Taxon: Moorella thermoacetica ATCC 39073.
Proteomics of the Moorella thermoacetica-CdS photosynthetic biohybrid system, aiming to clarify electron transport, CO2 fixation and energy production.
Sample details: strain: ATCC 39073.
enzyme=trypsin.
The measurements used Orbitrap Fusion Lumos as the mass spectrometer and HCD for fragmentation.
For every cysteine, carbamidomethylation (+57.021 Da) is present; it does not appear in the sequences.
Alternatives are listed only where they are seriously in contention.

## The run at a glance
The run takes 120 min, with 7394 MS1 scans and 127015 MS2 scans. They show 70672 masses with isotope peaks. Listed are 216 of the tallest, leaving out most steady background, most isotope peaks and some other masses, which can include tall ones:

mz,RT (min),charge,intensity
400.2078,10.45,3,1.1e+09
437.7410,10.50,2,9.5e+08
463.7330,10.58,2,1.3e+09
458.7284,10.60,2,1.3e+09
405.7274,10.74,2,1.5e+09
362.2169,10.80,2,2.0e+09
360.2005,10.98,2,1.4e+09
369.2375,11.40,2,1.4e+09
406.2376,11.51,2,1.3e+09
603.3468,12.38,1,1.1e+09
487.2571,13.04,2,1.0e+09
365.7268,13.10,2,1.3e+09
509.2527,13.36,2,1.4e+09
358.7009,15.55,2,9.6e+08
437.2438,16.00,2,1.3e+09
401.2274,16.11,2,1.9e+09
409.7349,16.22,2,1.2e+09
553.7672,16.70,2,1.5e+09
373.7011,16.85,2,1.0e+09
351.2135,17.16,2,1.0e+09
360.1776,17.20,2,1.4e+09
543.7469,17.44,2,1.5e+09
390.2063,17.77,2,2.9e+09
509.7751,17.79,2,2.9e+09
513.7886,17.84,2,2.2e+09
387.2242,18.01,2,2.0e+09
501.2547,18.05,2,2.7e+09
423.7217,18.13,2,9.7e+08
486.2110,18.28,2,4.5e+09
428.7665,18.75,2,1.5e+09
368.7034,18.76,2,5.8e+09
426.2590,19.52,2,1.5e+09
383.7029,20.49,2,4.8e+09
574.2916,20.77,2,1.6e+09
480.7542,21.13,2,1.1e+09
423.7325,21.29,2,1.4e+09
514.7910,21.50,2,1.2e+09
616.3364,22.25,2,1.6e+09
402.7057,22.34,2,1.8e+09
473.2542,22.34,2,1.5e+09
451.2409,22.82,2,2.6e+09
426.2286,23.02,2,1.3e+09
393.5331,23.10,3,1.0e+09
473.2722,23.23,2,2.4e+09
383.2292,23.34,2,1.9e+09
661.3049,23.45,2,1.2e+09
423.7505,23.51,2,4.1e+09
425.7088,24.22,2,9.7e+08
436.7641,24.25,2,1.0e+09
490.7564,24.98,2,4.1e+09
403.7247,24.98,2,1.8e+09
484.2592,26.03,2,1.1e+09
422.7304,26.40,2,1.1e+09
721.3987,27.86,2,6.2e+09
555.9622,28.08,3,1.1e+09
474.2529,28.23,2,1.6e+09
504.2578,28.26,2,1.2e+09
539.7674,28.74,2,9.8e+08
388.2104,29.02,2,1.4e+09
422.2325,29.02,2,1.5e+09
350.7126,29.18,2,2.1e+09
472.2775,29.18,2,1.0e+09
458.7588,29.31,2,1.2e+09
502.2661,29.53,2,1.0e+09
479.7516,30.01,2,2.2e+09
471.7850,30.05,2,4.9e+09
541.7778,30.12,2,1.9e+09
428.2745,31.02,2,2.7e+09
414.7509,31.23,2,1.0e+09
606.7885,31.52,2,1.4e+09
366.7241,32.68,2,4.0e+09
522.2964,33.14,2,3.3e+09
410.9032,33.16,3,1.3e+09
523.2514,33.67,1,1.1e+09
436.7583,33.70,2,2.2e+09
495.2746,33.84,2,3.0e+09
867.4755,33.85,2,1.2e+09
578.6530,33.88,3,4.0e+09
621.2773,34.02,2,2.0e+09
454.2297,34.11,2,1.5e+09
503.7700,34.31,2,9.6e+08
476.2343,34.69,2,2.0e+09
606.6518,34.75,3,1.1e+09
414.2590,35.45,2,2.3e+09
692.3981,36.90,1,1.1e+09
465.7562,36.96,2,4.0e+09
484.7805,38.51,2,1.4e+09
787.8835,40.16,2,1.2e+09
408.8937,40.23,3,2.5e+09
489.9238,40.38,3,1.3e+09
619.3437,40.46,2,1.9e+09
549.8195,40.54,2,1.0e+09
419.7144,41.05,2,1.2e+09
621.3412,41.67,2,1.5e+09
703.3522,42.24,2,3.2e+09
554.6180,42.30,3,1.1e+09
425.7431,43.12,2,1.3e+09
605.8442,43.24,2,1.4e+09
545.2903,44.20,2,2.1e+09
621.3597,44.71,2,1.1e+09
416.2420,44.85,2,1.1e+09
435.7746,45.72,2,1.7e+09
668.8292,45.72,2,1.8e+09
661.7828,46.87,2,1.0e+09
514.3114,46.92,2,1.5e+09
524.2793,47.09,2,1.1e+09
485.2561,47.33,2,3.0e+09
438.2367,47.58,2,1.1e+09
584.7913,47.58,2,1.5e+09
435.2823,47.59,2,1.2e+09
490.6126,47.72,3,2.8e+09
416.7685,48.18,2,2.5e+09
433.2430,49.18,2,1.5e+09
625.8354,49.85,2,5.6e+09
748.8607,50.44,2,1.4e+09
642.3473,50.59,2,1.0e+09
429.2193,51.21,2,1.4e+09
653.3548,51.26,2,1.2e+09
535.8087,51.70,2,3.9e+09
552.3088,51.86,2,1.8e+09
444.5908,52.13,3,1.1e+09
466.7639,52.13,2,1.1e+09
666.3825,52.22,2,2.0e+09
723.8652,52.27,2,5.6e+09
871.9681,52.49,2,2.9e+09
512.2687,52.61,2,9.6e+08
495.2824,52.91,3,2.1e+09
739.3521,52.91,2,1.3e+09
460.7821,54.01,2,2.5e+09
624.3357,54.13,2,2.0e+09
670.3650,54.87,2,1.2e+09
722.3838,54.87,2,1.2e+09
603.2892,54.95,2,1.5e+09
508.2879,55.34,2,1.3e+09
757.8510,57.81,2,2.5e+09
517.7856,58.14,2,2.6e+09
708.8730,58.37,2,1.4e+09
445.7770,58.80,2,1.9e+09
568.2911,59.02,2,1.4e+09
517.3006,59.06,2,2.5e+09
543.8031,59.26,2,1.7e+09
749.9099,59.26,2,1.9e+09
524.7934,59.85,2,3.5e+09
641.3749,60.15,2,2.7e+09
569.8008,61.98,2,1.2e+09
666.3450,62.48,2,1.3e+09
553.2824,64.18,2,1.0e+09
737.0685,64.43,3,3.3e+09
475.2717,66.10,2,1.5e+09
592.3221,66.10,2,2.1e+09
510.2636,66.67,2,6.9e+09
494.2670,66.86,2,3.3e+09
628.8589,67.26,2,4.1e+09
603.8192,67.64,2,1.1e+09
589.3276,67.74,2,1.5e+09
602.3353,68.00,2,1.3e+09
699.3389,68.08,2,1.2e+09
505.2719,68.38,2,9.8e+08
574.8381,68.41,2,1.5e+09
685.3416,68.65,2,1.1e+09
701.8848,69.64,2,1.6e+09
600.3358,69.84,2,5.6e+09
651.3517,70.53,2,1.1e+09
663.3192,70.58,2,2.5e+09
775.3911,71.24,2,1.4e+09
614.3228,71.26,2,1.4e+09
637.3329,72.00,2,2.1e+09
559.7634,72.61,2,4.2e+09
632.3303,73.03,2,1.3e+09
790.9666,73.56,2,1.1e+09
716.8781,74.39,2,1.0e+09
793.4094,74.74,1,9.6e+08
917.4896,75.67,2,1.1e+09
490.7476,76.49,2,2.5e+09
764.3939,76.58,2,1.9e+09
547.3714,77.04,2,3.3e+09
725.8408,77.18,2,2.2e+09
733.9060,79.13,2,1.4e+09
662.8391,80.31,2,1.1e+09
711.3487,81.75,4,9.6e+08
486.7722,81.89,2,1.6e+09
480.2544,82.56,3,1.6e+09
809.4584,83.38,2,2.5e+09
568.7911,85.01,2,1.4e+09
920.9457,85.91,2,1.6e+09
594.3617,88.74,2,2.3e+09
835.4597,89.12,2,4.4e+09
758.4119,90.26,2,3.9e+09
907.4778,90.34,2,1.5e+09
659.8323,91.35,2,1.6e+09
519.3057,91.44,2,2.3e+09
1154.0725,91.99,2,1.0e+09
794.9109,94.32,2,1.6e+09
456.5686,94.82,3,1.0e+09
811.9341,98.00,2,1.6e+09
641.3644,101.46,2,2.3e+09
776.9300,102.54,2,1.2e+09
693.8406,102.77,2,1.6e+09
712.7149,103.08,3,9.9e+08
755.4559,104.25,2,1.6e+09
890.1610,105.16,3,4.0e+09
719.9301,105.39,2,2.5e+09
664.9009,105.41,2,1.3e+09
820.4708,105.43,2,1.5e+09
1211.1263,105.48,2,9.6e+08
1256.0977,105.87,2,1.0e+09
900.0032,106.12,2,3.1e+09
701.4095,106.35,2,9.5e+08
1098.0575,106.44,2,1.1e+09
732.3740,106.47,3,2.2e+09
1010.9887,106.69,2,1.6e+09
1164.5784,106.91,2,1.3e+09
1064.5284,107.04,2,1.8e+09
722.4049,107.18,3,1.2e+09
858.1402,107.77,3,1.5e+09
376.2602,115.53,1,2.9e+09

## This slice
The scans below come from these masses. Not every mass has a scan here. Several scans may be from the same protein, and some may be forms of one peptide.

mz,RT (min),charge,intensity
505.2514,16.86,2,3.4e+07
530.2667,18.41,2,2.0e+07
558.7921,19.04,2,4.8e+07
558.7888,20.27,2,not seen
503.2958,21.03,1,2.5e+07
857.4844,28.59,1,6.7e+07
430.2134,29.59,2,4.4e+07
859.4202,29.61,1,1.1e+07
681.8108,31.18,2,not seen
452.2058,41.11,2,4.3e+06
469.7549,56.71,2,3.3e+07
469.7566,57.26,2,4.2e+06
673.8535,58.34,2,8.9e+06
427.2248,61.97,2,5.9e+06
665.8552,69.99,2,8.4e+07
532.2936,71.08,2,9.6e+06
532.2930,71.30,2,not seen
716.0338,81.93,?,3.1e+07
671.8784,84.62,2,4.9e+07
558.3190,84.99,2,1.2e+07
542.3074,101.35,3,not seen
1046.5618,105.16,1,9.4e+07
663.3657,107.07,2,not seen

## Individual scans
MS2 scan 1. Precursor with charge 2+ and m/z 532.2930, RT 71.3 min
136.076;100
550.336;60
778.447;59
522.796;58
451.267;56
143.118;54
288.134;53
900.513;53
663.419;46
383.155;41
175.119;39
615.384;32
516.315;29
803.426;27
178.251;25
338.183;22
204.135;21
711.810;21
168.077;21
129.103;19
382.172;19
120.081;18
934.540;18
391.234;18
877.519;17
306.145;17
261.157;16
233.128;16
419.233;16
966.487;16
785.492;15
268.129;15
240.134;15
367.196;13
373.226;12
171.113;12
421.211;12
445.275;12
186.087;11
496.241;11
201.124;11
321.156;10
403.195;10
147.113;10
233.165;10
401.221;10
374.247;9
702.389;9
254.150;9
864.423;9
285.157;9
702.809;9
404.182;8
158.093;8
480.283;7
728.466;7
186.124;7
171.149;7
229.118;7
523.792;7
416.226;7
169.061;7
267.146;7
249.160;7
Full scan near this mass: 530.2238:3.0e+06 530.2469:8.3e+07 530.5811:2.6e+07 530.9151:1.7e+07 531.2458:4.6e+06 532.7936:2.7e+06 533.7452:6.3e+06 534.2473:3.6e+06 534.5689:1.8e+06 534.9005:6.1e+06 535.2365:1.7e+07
Ions assigned: 136.076 is immonium Y, 900.513 is y10, 615.384 is y7, 516.315 is y6, 803.426 is b8, 204.135 is y2, 129.103 is y1-H2O, 261.157 is y3, 785.492 is y9, 445.275 is y5, 147.113 is y1, 374.247 is y4, 728.466 is y8, 186.124 is y2-H2O
Best candidate: YDGLVAALGGK - firm, 99%
Protein: Histidine--tRNA ligase (hisS, Q2RHW0)

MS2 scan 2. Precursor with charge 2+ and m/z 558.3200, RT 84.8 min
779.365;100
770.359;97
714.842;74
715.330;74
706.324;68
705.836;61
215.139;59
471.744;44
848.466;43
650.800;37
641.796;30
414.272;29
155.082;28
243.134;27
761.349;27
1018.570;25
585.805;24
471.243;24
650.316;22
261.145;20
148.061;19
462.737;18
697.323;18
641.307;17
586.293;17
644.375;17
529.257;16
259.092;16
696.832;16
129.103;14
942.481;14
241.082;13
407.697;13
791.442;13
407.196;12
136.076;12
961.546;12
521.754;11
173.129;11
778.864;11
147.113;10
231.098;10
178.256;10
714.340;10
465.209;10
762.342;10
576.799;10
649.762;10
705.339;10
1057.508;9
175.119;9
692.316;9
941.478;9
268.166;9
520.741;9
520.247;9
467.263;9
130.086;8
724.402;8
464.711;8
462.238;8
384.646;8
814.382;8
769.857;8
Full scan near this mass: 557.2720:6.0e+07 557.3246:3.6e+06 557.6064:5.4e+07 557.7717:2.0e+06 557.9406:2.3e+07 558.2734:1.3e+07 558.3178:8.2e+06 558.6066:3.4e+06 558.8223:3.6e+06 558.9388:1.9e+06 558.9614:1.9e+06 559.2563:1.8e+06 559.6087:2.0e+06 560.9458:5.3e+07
Ions assigned: 848.466 is y8, 155.082 is b2, 1018.570 is y10, 644.375 is y6, 791.442 is y7, 961.546 is y9, 175.119 is y1, 268.166 is b3
Best candidate: PGIGFGLGLER - fair, 80%
Protein: Histidine--tRNA ligase (hisS, Q2RHW0), if the peptide is right

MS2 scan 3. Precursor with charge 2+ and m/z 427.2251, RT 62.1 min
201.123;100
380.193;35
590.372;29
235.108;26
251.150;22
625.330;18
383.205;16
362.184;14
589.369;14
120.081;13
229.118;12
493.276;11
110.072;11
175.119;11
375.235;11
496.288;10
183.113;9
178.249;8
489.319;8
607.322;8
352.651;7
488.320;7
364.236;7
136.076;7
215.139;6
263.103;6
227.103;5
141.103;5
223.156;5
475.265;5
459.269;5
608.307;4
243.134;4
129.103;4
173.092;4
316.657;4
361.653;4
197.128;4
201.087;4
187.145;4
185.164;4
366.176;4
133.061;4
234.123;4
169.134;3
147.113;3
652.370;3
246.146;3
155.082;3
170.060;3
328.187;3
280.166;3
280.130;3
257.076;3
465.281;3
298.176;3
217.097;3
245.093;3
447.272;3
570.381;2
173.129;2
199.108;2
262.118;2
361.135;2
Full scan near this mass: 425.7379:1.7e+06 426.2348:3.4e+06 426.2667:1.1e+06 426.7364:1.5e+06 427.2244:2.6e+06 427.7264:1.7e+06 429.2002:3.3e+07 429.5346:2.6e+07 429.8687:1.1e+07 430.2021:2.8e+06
Ions assigned: 201.123 is a2, 380.193 is int. ELH, 625.330 is y5, 383.205 is y3, 362.184 is int. ELH-H2O, 229.118 is b2, 493.276 is int. LELH, 110.072 is immonium H, 496.288 is y4, 607.322 is y5-H2O, 364.236 is int. LHL, 608.307 is b5, 366.176 is y3-NH3, 133.061 is y1, 246.146 is y2
Best candidate: DLELHLN - good, 95%
Protein: Histidine--tRNA ligase (hisS, Q2RHW0)

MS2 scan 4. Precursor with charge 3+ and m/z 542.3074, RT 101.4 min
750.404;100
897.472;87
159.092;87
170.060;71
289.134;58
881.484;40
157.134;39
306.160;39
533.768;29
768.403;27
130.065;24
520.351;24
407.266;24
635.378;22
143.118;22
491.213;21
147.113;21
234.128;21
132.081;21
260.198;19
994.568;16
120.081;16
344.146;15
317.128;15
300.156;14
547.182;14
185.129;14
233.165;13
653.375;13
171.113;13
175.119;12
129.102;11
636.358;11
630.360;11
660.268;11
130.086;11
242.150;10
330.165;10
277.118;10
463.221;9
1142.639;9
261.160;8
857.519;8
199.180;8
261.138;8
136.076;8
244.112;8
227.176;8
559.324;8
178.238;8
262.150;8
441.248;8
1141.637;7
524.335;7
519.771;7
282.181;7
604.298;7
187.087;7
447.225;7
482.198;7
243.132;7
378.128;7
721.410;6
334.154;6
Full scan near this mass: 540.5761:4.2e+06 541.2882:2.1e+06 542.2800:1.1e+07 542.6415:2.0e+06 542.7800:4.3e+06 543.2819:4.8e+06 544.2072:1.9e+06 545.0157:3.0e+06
Ions assigned: 881.484 is y7, 157.134 is a2, 768.403 is y6, 994.568 is y8, 120.081 is immonium F, 300.156 is int. GIE, 185.129 is b2, 653.375 is y5, 175.119 is y1, 242.150 is b3, 1142.639 is y9 isotope, 857.519 is b8, 441.248 is y7^2+, 1141.637 is y9, 524.335 is y4, 447.225 is int. GIEF
Best candidate: ALGIEFILDEHLVR - firm, 99%
Protein: Histidine--tRNA ligase (hisS, Q2RHW0)

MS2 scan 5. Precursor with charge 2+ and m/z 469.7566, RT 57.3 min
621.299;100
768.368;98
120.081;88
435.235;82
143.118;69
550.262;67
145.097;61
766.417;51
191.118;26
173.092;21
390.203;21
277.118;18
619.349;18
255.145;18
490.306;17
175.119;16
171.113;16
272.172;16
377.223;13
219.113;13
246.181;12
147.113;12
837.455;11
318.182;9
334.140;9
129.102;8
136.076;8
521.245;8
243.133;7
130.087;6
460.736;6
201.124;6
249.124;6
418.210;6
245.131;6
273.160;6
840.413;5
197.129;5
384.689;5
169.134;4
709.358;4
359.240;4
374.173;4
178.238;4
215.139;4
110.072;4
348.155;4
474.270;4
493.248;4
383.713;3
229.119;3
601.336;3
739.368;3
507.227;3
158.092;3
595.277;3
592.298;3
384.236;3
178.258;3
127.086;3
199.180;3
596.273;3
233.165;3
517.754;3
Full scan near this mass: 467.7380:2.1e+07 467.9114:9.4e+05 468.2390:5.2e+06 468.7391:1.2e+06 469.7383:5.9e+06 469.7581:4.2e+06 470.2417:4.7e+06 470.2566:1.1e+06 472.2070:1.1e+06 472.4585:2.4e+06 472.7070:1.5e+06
Ions assigned: 120.081 is immonium F, 145.097 is a2, 766.417 is y6, 173.092 is b2, 390.203 is int. FEI, 619.349 is y5, 490.306 is y4, 377.223 is y3, 246.181 is y2, 147.113 is y1, 837.455 is y7, 129.102 is y1-H2O, 521.245 is int. FEIM, 130.087 is y1-NH3, 374.173 is int. EIM, 348.155 is int. AFE, 383.713 is y6^2+, 601.336 is y5-H2O
Best candidate: TAFEIMVK - firm, 99%
Protein: Histidine--tRNA ligase (hisS, Q2RHW0)
Apparently also in the isolation window: GLFADYPR, 2+, precursor 469.74. Ions: 171.113 is b2, 175.119 is y1, 272.172 is y2, 318.182 is b3, 435.235 is y3, 550.262 is y4, 621.299 is y5, 768.368 is y6

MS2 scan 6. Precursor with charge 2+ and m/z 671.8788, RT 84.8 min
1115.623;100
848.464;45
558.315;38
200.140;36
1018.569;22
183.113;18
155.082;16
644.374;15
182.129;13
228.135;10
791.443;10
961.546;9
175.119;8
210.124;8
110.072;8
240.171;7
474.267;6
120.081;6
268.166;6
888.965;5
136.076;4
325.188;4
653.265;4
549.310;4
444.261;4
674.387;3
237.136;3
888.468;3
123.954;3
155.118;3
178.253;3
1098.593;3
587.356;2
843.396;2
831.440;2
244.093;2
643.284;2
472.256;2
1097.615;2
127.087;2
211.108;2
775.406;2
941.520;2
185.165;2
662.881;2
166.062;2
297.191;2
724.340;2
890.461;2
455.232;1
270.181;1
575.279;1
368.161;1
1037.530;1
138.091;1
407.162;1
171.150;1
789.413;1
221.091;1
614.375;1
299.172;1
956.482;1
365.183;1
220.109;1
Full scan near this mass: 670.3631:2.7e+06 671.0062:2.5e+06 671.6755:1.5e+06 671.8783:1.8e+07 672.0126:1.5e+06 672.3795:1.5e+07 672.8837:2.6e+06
Ions assigned: 1115.623 is y11, 848.464 is y8, 558.315 is y11^2+, 200.140 is a2, 1018.569 is y10, 155.082 is int. PG, 644.374 is y6, 228.135 is b2, 791.443 is y7, 961.546 is y9, 175.119 is y1, 210.124 is b2-H2O, 474.267 is y4, 120.081 is immonium F, 268.166 is int. PGI, 325.188 is b3, 549.310 is y11-H2O^2+, 1098.593 is y11-NH3, 587.356 is y5, 831.440 is y8-NH3, 472.256 is int. PGIGF, 1097.615 is y11-H2O, 127.087 is int. PG-CO, 211.108 is b2-NH3, 297.191 is a3, 365.183 is b4-NH3
Best candidate: QVPGIGFGLGLER - firm, 99%
Protein: Histidine--tRNA ligase (hisS, Q2RHW0)

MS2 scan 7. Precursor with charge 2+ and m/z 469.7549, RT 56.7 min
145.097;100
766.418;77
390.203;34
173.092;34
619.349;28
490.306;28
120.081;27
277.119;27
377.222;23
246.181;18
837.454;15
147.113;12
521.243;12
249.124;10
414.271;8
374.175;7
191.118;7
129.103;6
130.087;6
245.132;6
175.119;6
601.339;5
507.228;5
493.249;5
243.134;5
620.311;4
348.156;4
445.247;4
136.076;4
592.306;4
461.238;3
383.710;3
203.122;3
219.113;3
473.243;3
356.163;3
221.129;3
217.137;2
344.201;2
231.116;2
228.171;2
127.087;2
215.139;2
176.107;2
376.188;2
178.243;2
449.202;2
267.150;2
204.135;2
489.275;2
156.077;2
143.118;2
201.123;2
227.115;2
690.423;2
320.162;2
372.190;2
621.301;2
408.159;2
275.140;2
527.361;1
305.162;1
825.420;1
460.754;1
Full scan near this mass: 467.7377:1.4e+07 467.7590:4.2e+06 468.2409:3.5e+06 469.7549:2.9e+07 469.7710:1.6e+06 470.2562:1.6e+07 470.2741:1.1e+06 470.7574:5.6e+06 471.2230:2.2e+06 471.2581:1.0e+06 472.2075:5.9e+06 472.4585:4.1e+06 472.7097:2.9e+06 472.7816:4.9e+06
Same precursor as scan 5. The peaks in common include scan 5's y1, y2, y3, y4, y5, y6, y6^2+ and y7.
Ions assigned: 145.097 is a2, 766.418 is y6, 390.203 is int. FEI, 173.092 is b2, 619.349 is y5, 490.306 is y4, 120.081 is immonium F, 277.119 is int. FE, 377.222 is y3, 246.181 is y2, 837.454 is y7, 147.113 is y1, 521.243 is int. FEIM, 249.124 is int. FE-CO, 374.175 is int. EIM, 191.118 is int. AF-CO, 129.103 is y1-H2O, 130.087 is y1-NH3, 245.132 is int. IM, 601.339 is y5-H2O, 243.134 is int. EI, 348.156 is int. AFE, 461.238 is prec-NH3^2+, 383.710 is y6^2+, 203.122 is int. MV-CO, 219.113 is int. AF, 473.243 is int. EIMV, 356.163 is int. EIM-H2O, 217.137 is int. IM-CO, 344.201 is int. IMV, 231.116 is int. MV, 228.171 is y2-H2O, 215.139 is int. EI-CO, 449.202 is b4, 320.162 is b3, 372.190 is int. FEI-H2O, 460.754 is prec-H2O^2+
Best candidate: TAFEIMVK - firm, 99%
Protein: Histidine--tRNA ligase (hisS, Q2RHW0)

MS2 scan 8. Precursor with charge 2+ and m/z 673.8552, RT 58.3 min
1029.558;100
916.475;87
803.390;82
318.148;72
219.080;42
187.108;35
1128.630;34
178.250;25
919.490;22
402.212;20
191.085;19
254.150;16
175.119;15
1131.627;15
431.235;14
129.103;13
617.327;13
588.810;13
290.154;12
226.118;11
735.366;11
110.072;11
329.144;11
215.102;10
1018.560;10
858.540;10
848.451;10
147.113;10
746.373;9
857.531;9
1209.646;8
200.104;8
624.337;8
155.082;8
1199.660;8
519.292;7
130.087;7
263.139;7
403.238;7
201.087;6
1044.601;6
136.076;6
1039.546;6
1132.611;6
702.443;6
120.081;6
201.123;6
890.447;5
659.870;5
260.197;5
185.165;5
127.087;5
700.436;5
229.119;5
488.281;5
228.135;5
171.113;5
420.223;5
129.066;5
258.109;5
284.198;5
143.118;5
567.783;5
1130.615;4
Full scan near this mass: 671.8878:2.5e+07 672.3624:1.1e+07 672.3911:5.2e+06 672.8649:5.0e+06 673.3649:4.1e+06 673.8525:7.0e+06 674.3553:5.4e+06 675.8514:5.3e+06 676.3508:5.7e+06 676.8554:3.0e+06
Ions assigned: 1029.558 is y9, 916.475 is y8, 803.390 is y7, 318.148 is b3, 219.080 is b2, 1128.630 is y10, 191.085 is a2, 254.150 is b3-CH4SO, 175.119 is y1, 431.235 is b4, 617.327 is y5, 290.154 is a3, 746.373 is y6, 155.082 is b2-CH4SO, 1199.660 is y11, 403.238 is a4, 488.281 is y4, 171.113 is int. AV, 284.198 is int. AVI, 143.118 is int. AV-CO
Best candidate: M[+15.9949]AVILGEEELAR - firm, 99%
Protein: Histidine--tRNA ligase (hisS, Q2RHW0)

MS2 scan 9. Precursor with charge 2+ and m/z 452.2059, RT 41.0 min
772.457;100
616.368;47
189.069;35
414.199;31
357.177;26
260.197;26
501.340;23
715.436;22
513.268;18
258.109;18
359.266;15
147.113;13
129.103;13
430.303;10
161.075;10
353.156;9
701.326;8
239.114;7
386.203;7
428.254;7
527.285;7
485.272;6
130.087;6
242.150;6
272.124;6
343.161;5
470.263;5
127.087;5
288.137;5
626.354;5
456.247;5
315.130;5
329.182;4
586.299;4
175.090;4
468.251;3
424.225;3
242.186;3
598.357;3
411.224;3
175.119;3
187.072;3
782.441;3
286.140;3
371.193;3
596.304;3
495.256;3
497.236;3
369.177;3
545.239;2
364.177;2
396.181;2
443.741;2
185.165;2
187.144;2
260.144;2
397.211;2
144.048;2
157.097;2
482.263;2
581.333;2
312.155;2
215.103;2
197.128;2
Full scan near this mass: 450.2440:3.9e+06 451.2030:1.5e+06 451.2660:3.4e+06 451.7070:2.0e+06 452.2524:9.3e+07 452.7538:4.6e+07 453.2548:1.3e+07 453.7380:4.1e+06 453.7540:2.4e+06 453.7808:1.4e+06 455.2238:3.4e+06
Ions assigned: 701.326 is y5, 586.299 is y4, 175.090 is a2, 175.119 is y1
Best candidate: AMDFYTR - tentative, 45%
Protein: Histidine--tRNA ligase (hisS, Q2RHW0), if the peptide is right

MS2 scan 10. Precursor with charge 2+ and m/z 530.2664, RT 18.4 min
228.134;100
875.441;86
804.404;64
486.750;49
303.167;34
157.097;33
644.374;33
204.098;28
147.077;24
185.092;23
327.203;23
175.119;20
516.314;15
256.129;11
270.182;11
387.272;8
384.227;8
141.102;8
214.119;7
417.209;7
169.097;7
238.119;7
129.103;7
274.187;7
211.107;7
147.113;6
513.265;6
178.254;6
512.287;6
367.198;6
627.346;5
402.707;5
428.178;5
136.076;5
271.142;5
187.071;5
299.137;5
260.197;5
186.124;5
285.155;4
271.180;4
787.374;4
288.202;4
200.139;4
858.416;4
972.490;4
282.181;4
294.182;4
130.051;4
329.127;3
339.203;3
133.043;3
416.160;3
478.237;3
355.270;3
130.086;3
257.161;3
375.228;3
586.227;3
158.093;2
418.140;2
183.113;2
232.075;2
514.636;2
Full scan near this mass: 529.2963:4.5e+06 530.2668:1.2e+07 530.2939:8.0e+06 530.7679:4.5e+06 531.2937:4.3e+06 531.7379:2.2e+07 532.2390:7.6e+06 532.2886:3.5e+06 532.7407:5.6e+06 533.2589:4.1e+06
Ions assigned: 228.134 is a3, 875.441 is y7, 804.404 is y6, 486.750 is y8^2+, 157.097 is a2, 644.374 is y5, 185.092 is b2, 175.119 is y1, 516.314 is y4, 256.129 is b3, 387.272 is y3, 141.102 is int. PA-CO, 169.097 is int. PA, 238.119 is b3-H2O, 274.187 is y2, 627.346 is y5-NH3, 402.707 is y6^2+, 787.374 is y6-NH3, 858.416 is y7-NH3, 972.490 is y8, 329.127 is int. PAC, 133.043 is immonium C(cam), 416.160 is b4, 478.237 is y8-NH3^2+, 257.161 is y2-NH3, 586.227 is int. PACQE, 158.093 is y1-NH3, 418.140 is int. CQE, 232.075 is int. AC
Best candidate: SPACQEIVR - firm, 99%
Protein: Histidine--tRNA ligase (hisS, Q2RHW0)

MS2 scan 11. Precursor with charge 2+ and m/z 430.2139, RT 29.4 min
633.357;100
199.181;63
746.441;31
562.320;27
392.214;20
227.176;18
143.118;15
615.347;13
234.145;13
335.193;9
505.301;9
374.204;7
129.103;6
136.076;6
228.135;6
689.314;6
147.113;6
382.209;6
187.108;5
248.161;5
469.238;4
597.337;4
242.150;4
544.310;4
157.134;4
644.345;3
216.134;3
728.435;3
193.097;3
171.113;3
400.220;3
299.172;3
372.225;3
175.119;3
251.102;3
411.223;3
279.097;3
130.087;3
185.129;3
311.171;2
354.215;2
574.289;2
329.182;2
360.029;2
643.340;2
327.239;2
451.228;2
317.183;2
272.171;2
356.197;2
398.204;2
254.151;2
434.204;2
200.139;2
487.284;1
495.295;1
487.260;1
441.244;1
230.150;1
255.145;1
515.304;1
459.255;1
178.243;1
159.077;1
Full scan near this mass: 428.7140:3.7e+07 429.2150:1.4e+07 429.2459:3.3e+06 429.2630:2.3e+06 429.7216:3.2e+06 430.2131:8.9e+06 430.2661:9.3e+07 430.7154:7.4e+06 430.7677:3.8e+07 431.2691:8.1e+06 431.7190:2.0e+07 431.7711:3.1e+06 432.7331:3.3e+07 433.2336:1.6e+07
Ions assigned: 143.118 is a2, 129.103 is y1-H2O, 136.076 is immonium Y, 689.314 is y5, 147.113 is y1, 248.161 is y2, 171.113 is b2, 411.223 is y3, 130.087 is y1-NH3, 574.289 is y4, 230.150 is y2-H2O
Best candidate: GLDYYTK - good, 90%
Protein: Histidine--tRNA ligase (hisS, Q2RHW0)
Apparently also in the isolation window: ILAGLGTSK, 2+, precursor 430.27. Ions: 227.176 is b2, 234.145 is y2, 335.193 is y3, 392.214 is y4, 505.301 is y5, 562.320 is y6, 633.357 is y7, 746.441 is y8

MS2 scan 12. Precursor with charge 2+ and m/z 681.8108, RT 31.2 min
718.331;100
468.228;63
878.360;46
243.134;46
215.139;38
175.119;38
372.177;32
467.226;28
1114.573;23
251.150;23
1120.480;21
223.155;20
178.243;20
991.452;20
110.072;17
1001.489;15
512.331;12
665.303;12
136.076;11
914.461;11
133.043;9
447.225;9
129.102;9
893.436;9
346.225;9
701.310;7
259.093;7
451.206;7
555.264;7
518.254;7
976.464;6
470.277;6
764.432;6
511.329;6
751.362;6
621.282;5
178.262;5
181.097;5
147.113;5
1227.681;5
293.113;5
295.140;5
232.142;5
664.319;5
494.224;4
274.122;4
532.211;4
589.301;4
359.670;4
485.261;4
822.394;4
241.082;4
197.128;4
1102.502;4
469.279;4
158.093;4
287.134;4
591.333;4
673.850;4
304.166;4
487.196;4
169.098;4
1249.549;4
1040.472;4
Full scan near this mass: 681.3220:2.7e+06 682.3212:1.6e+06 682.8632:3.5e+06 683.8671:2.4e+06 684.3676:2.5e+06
Ions assigned: 718.331 is y6, 878.360 is y7, 243.134 is b2, 215.139 is a2, 175.119 is y1, 372.177 is b3, 1120.480 is y9, 991.452 is y8, 133.043 is immonium C(cam), 701.310 is y6-NH3, 259.093 is int. EE, 621.282 is y5, 232.142 is y2, 274.122 is int. LC, 532.211 is int. EELC, 359.670 is y6^2+, 485.261 is b4, 241.082 is int. EE-H2O, 158.093 is y1-NH3, 487.196 is int. PTCQ, 1249.549 is y10
Best candidate: LEELCPTCQGR - firm, 99%
Protein: Histidine--tRNA ligase (hisS, Q2RHW0)

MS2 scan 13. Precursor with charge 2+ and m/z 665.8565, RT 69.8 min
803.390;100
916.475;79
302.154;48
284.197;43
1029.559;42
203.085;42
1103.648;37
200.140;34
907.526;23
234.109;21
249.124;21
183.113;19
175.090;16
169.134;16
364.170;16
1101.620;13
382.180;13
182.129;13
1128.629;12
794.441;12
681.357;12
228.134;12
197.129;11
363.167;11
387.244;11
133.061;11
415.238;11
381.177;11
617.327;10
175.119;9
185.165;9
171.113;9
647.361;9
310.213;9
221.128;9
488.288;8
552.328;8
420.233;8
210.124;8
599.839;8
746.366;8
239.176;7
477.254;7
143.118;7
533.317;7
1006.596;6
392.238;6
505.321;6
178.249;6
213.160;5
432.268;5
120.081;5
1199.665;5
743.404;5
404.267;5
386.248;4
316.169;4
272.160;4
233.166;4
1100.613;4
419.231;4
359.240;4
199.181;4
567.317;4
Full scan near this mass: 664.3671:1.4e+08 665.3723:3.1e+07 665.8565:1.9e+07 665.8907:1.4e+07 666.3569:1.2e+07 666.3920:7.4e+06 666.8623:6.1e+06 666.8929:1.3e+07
Relative to scan 8, this peptide measures about 16.00 Da lighter. Shared peaks include scan 8's y4, y5, y6, y7, y8, y9, y10 and y11. Moved by the same mass: that scan's b2 to 203.085, b3 to 302.154, b4 to 415.238.
Ions assigned: 803.390 is y7, 916.475 is y8, 302.154 is b3, 284.197 is int. AVI, 1029.559 is y9, 203.085 is b2, 175.090 is a2, 1128.629 is y10, 387.244 is a4, 415.238 is b4, 617.327 is y5, 175.119 is y1, 185.165 is int. VI-CO, 171.113 is int. AV, 488.288 is y4, 746.366 is y6, 143.118 is int. AV-CO, 213.160 is int. VI, 1199.665 is y11, 359.240 is y3
Best candidate: MAVILGEEELAR - firm, 99%
Protein: Histidine--tRNA ligase (hisS, Q2RHW0)
Apparently also in the isolation window: QVPVLINYTVGK, 2+, precursor 665.89. Ions: 228.134 is b2, 567.317 is y5, 681.357 is y6, 794.441 is y7, 907.526 is y8, 1006.596 is y9, 1103.648 is y10

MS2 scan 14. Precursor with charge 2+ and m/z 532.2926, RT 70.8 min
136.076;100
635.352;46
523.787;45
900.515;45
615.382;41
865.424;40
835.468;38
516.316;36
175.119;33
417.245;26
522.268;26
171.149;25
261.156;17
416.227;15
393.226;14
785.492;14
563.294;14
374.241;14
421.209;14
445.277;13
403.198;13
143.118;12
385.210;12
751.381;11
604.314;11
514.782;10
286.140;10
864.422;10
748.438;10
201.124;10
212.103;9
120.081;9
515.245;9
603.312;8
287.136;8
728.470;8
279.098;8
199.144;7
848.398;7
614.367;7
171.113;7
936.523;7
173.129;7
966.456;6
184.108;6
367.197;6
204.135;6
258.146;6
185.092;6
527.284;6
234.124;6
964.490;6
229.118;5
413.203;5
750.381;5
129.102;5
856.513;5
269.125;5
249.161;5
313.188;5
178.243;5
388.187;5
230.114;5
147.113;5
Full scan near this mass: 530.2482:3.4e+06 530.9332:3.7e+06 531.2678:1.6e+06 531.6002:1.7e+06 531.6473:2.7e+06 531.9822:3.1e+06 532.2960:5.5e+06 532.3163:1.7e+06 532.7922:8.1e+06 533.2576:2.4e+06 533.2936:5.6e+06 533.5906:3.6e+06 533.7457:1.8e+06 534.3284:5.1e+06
Same precursor as scan 1 and at about the same time. The peaks in common include that scan's y3, y4, y5, y6, y7, y8, y9 and y10.
Ions assigned: 136.076 is immonium Y, 900.515 is y10, 615.382 is y7, 516.316 is y6, 261.156 is y3, 785.492 is y9, 374.241 is y4, 445.277 is y5, 385.210 is int. DGLV, 286.140 is int. DGL, 728.470 is y8, 279.098 is b2, 204.135 is y2, 129.102 is y1-H2O, 313.188 is int. AALG, 147.113 is y1
Best candidate: YDGLVAALGGK - firm, 99%
Protein: Histidine--tRNA ligase (hisS, Q2RHW0)
Apparently also in the isolation window: QTSILEAFR, 2+, precursor 532.79. Ions: 175.119 is y1, 230.114 is b2, 393.226 is y3, 522.268 is y4, 635.352 is y5, 748.438 is y6, 835.468 is y7, 936.523 is y8

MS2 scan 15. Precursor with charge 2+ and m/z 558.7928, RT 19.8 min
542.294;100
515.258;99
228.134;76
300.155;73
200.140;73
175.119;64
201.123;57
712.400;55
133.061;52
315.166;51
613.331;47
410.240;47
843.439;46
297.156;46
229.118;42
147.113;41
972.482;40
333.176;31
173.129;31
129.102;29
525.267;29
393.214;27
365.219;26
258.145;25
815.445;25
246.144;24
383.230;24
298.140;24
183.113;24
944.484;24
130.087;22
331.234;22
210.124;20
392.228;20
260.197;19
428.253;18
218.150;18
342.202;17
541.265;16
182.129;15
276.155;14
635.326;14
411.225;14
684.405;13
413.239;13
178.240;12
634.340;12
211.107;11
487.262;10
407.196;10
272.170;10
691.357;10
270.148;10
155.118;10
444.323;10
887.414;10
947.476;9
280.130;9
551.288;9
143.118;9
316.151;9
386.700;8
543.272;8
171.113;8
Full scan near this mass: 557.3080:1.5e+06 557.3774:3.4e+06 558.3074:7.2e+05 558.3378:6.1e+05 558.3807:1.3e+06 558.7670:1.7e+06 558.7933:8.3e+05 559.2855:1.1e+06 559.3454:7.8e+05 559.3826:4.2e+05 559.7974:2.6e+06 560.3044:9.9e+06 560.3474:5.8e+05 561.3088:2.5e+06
Ions assigned: 228.134 is b3, 200.140 is a3, 175.119 is y1, 210.124 is b3-H2O, 143.118 is a2, 171.113 is b2
Best candidate: GIGAQSSIGGGGR - tentative, 45% / LTGITEPEEK - speculative, 15%
Protein: Histidine--tRNA ligase (hisS, Q2RHW0), if the peptide is right

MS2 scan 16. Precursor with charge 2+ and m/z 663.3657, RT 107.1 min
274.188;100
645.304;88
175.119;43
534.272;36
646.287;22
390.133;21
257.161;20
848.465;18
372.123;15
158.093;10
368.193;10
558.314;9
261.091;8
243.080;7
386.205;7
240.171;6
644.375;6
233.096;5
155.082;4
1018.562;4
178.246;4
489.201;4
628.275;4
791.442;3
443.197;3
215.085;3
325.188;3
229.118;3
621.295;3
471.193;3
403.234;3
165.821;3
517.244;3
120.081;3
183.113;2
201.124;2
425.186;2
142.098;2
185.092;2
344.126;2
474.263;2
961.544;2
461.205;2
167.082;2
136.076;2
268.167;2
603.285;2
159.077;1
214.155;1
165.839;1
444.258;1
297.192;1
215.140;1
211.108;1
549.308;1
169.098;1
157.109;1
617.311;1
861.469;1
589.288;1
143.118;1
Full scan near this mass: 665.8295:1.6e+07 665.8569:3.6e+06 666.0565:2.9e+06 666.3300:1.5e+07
Relative to scan 6, this peptide measures about 17.03 Da lighter. Recurring here: that scan's y1, y4, y6, y7, y8, y9, y10 and y11^2+. Moved by the same mass: that scan's b2 to 211.108.
Ions assigned: 175.119 is y1, 848.465 is y8, 158.093 is y1-NH3, 558.314 is y11^2+, 644.375 is y6, 1018.562 is y10, 791.442 is y7, 120.081 is immonium F, 183.113 is a2, 474.263 is y4, 961.544 is y9, 211.108 is b2, 549.308 is y11-H2O^2+, 157.109 is y1-H2O
Best candidate: [-17.0265]-QVPGIGFGLGLER - firm, 99%
Protein: Histidine--tRNA ligase (hisS, Q2RHW0)

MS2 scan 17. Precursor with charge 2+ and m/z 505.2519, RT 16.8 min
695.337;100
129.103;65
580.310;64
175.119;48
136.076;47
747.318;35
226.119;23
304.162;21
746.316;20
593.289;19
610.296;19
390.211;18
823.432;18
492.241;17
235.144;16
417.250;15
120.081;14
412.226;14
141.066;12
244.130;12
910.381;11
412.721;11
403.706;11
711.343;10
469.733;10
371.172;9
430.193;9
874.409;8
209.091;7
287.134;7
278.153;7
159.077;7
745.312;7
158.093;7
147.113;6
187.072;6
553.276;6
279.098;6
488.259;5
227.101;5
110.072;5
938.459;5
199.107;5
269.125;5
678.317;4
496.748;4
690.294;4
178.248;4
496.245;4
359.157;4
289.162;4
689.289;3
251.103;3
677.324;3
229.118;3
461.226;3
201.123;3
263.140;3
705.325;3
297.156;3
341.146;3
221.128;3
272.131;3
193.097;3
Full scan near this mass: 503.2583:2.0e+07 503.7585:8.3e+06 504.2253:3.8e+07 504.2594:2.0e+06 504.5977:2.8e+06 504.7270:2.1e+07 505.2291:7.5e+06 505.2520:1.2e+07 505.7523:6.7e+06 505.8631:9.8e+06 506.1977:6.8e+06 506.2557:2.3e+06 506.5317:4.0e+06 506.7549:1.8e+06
Ions assigned: 695.337 is y5, 580.310 is y4, 175.119 is y1, 136.076 is immonium Y, 304.162 is y2, 823.432 is y6, 417.250 is y3, 244.130 is int. DK, 403.706 is y6-NH3^2+, 469.733 is y7^2+, 430.193 is b4, 287.134 is y2-NH3, 159.077 is a2, 158.093 is y1-NH3, 187.072 is b2, 279.098 is int. DY, 938.459 is y7, 678.317 is y5-NH3, 496.748 is prec-H2O^2+ isotope, 496.245 is prec-H2O^2+, 359.157 is int. DKD, 251.103 is int. DY-CO, 677.324 is y5-H2O, 297.156 is b3-H2O
Best candidate: ADKDYLER - firm, 99%
Protein: Histidine--tRNA ligase (hisS, Q2RHW0)

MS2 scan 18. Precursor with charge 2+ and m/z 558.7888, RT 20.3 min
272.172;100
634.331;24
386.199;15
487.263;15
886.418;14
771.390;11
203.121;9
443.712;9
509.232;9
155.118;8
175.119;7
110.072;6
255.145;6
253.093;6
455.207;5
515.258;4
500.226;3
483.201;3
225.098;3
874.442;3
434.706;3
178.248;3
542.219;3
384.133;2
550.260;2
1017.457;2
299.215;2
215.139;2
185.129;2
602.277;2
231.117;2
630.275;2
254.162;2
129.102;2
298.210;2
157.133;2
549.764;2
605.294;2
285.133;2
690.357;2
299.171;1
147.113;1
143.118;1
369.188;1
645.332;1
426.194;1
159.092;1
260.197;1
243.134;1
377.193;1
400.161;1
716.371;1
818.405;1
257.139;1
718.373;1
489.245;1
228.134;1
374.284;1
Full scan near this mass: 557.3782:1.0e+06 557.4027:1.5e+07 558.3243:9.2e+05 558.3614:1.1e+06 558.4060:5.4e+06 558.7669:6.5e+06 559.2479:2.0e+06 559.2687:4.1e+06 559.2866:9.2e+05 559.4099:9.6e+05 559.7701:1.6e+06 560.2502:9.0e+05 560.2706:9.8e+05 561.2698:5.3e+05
Ions assigned: 771.390 is b9, 175.119 is y1, 690.357 is y8, 299.171 is b4, 143.118 is a2, 818.405 is y9, 228.134 is b3
Best candidate: GIGAQSSIGGGGR - good, 90%
Protein: Histidine--tRNA ligase (hisS, Q2RHW0)
Apparently also in the isolation window: VMDHFTNPR, 2+, precursor 558.77. Ions: 231.117 is b2, 272.172 is y2, 483.201 is b4, 487.263 is y4, 634.331 is y5, 886.418 is y7, 1017.457 is y8

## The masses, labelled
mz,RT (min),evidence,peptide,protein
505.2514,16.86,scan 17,ADKDYLER,hisS
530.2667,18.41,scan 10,SPACQEIVR,hisS
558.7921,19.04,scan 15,GIGAQSSIGGGGR (only a guess),"hisS, if the peptide is right"
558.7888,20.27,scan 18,GIGAQSSIGGGGR,hisS
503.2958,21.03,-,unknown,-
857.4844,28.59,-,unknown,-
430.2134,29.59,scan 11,GLDYYTK,hisS
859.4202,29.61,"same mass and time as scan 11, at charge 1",GLDYYTK,hisS
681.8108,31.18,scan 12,LEELCPTCQGR,hisS
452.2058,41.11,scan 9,AMDFYTR (only a guess),"hisS, if the peptide is right"
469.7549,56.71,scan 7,TAFEIMVK,hisS
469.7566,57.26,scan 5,TAFEIMVK,hisS
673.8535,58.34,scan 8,M[+15.9949]AVILGEEELAR,hisS
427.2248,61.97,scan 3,DLELHLN,hisS
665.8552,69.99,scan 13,MAVILGEEELAR,hisS
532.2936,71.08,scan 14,YDGLVAALGGK,hisS
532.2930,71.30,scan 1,YDGLVAALGGK,hisS
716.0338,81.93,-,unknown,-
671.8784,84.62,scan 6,QVPGIGFGLGLER,hisS
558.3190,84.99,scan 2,PGIGFGLGLER (uncertain),"hisS, if the peptide is right"
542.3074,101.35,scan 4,ALGIEFILDEHLVR,hisS
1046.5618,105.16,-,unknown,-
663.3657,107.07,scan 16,[-17.0265]-QVPGIGFGLGLER,hisS

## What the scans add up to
- Scans 1, 3, 4, 5, 6, 7, 8, 10, 11, 12, 13, 14, 16, 17 and 18: 11 peptides of Histidine--tRNA ligase (hisS, Q2RHW0). These scans cover residues 158-164, 187-197, 210-218, 244-309, 356-363 and 379-390 of its 423 residues. Scans 2, 9 and 15 may belong here too.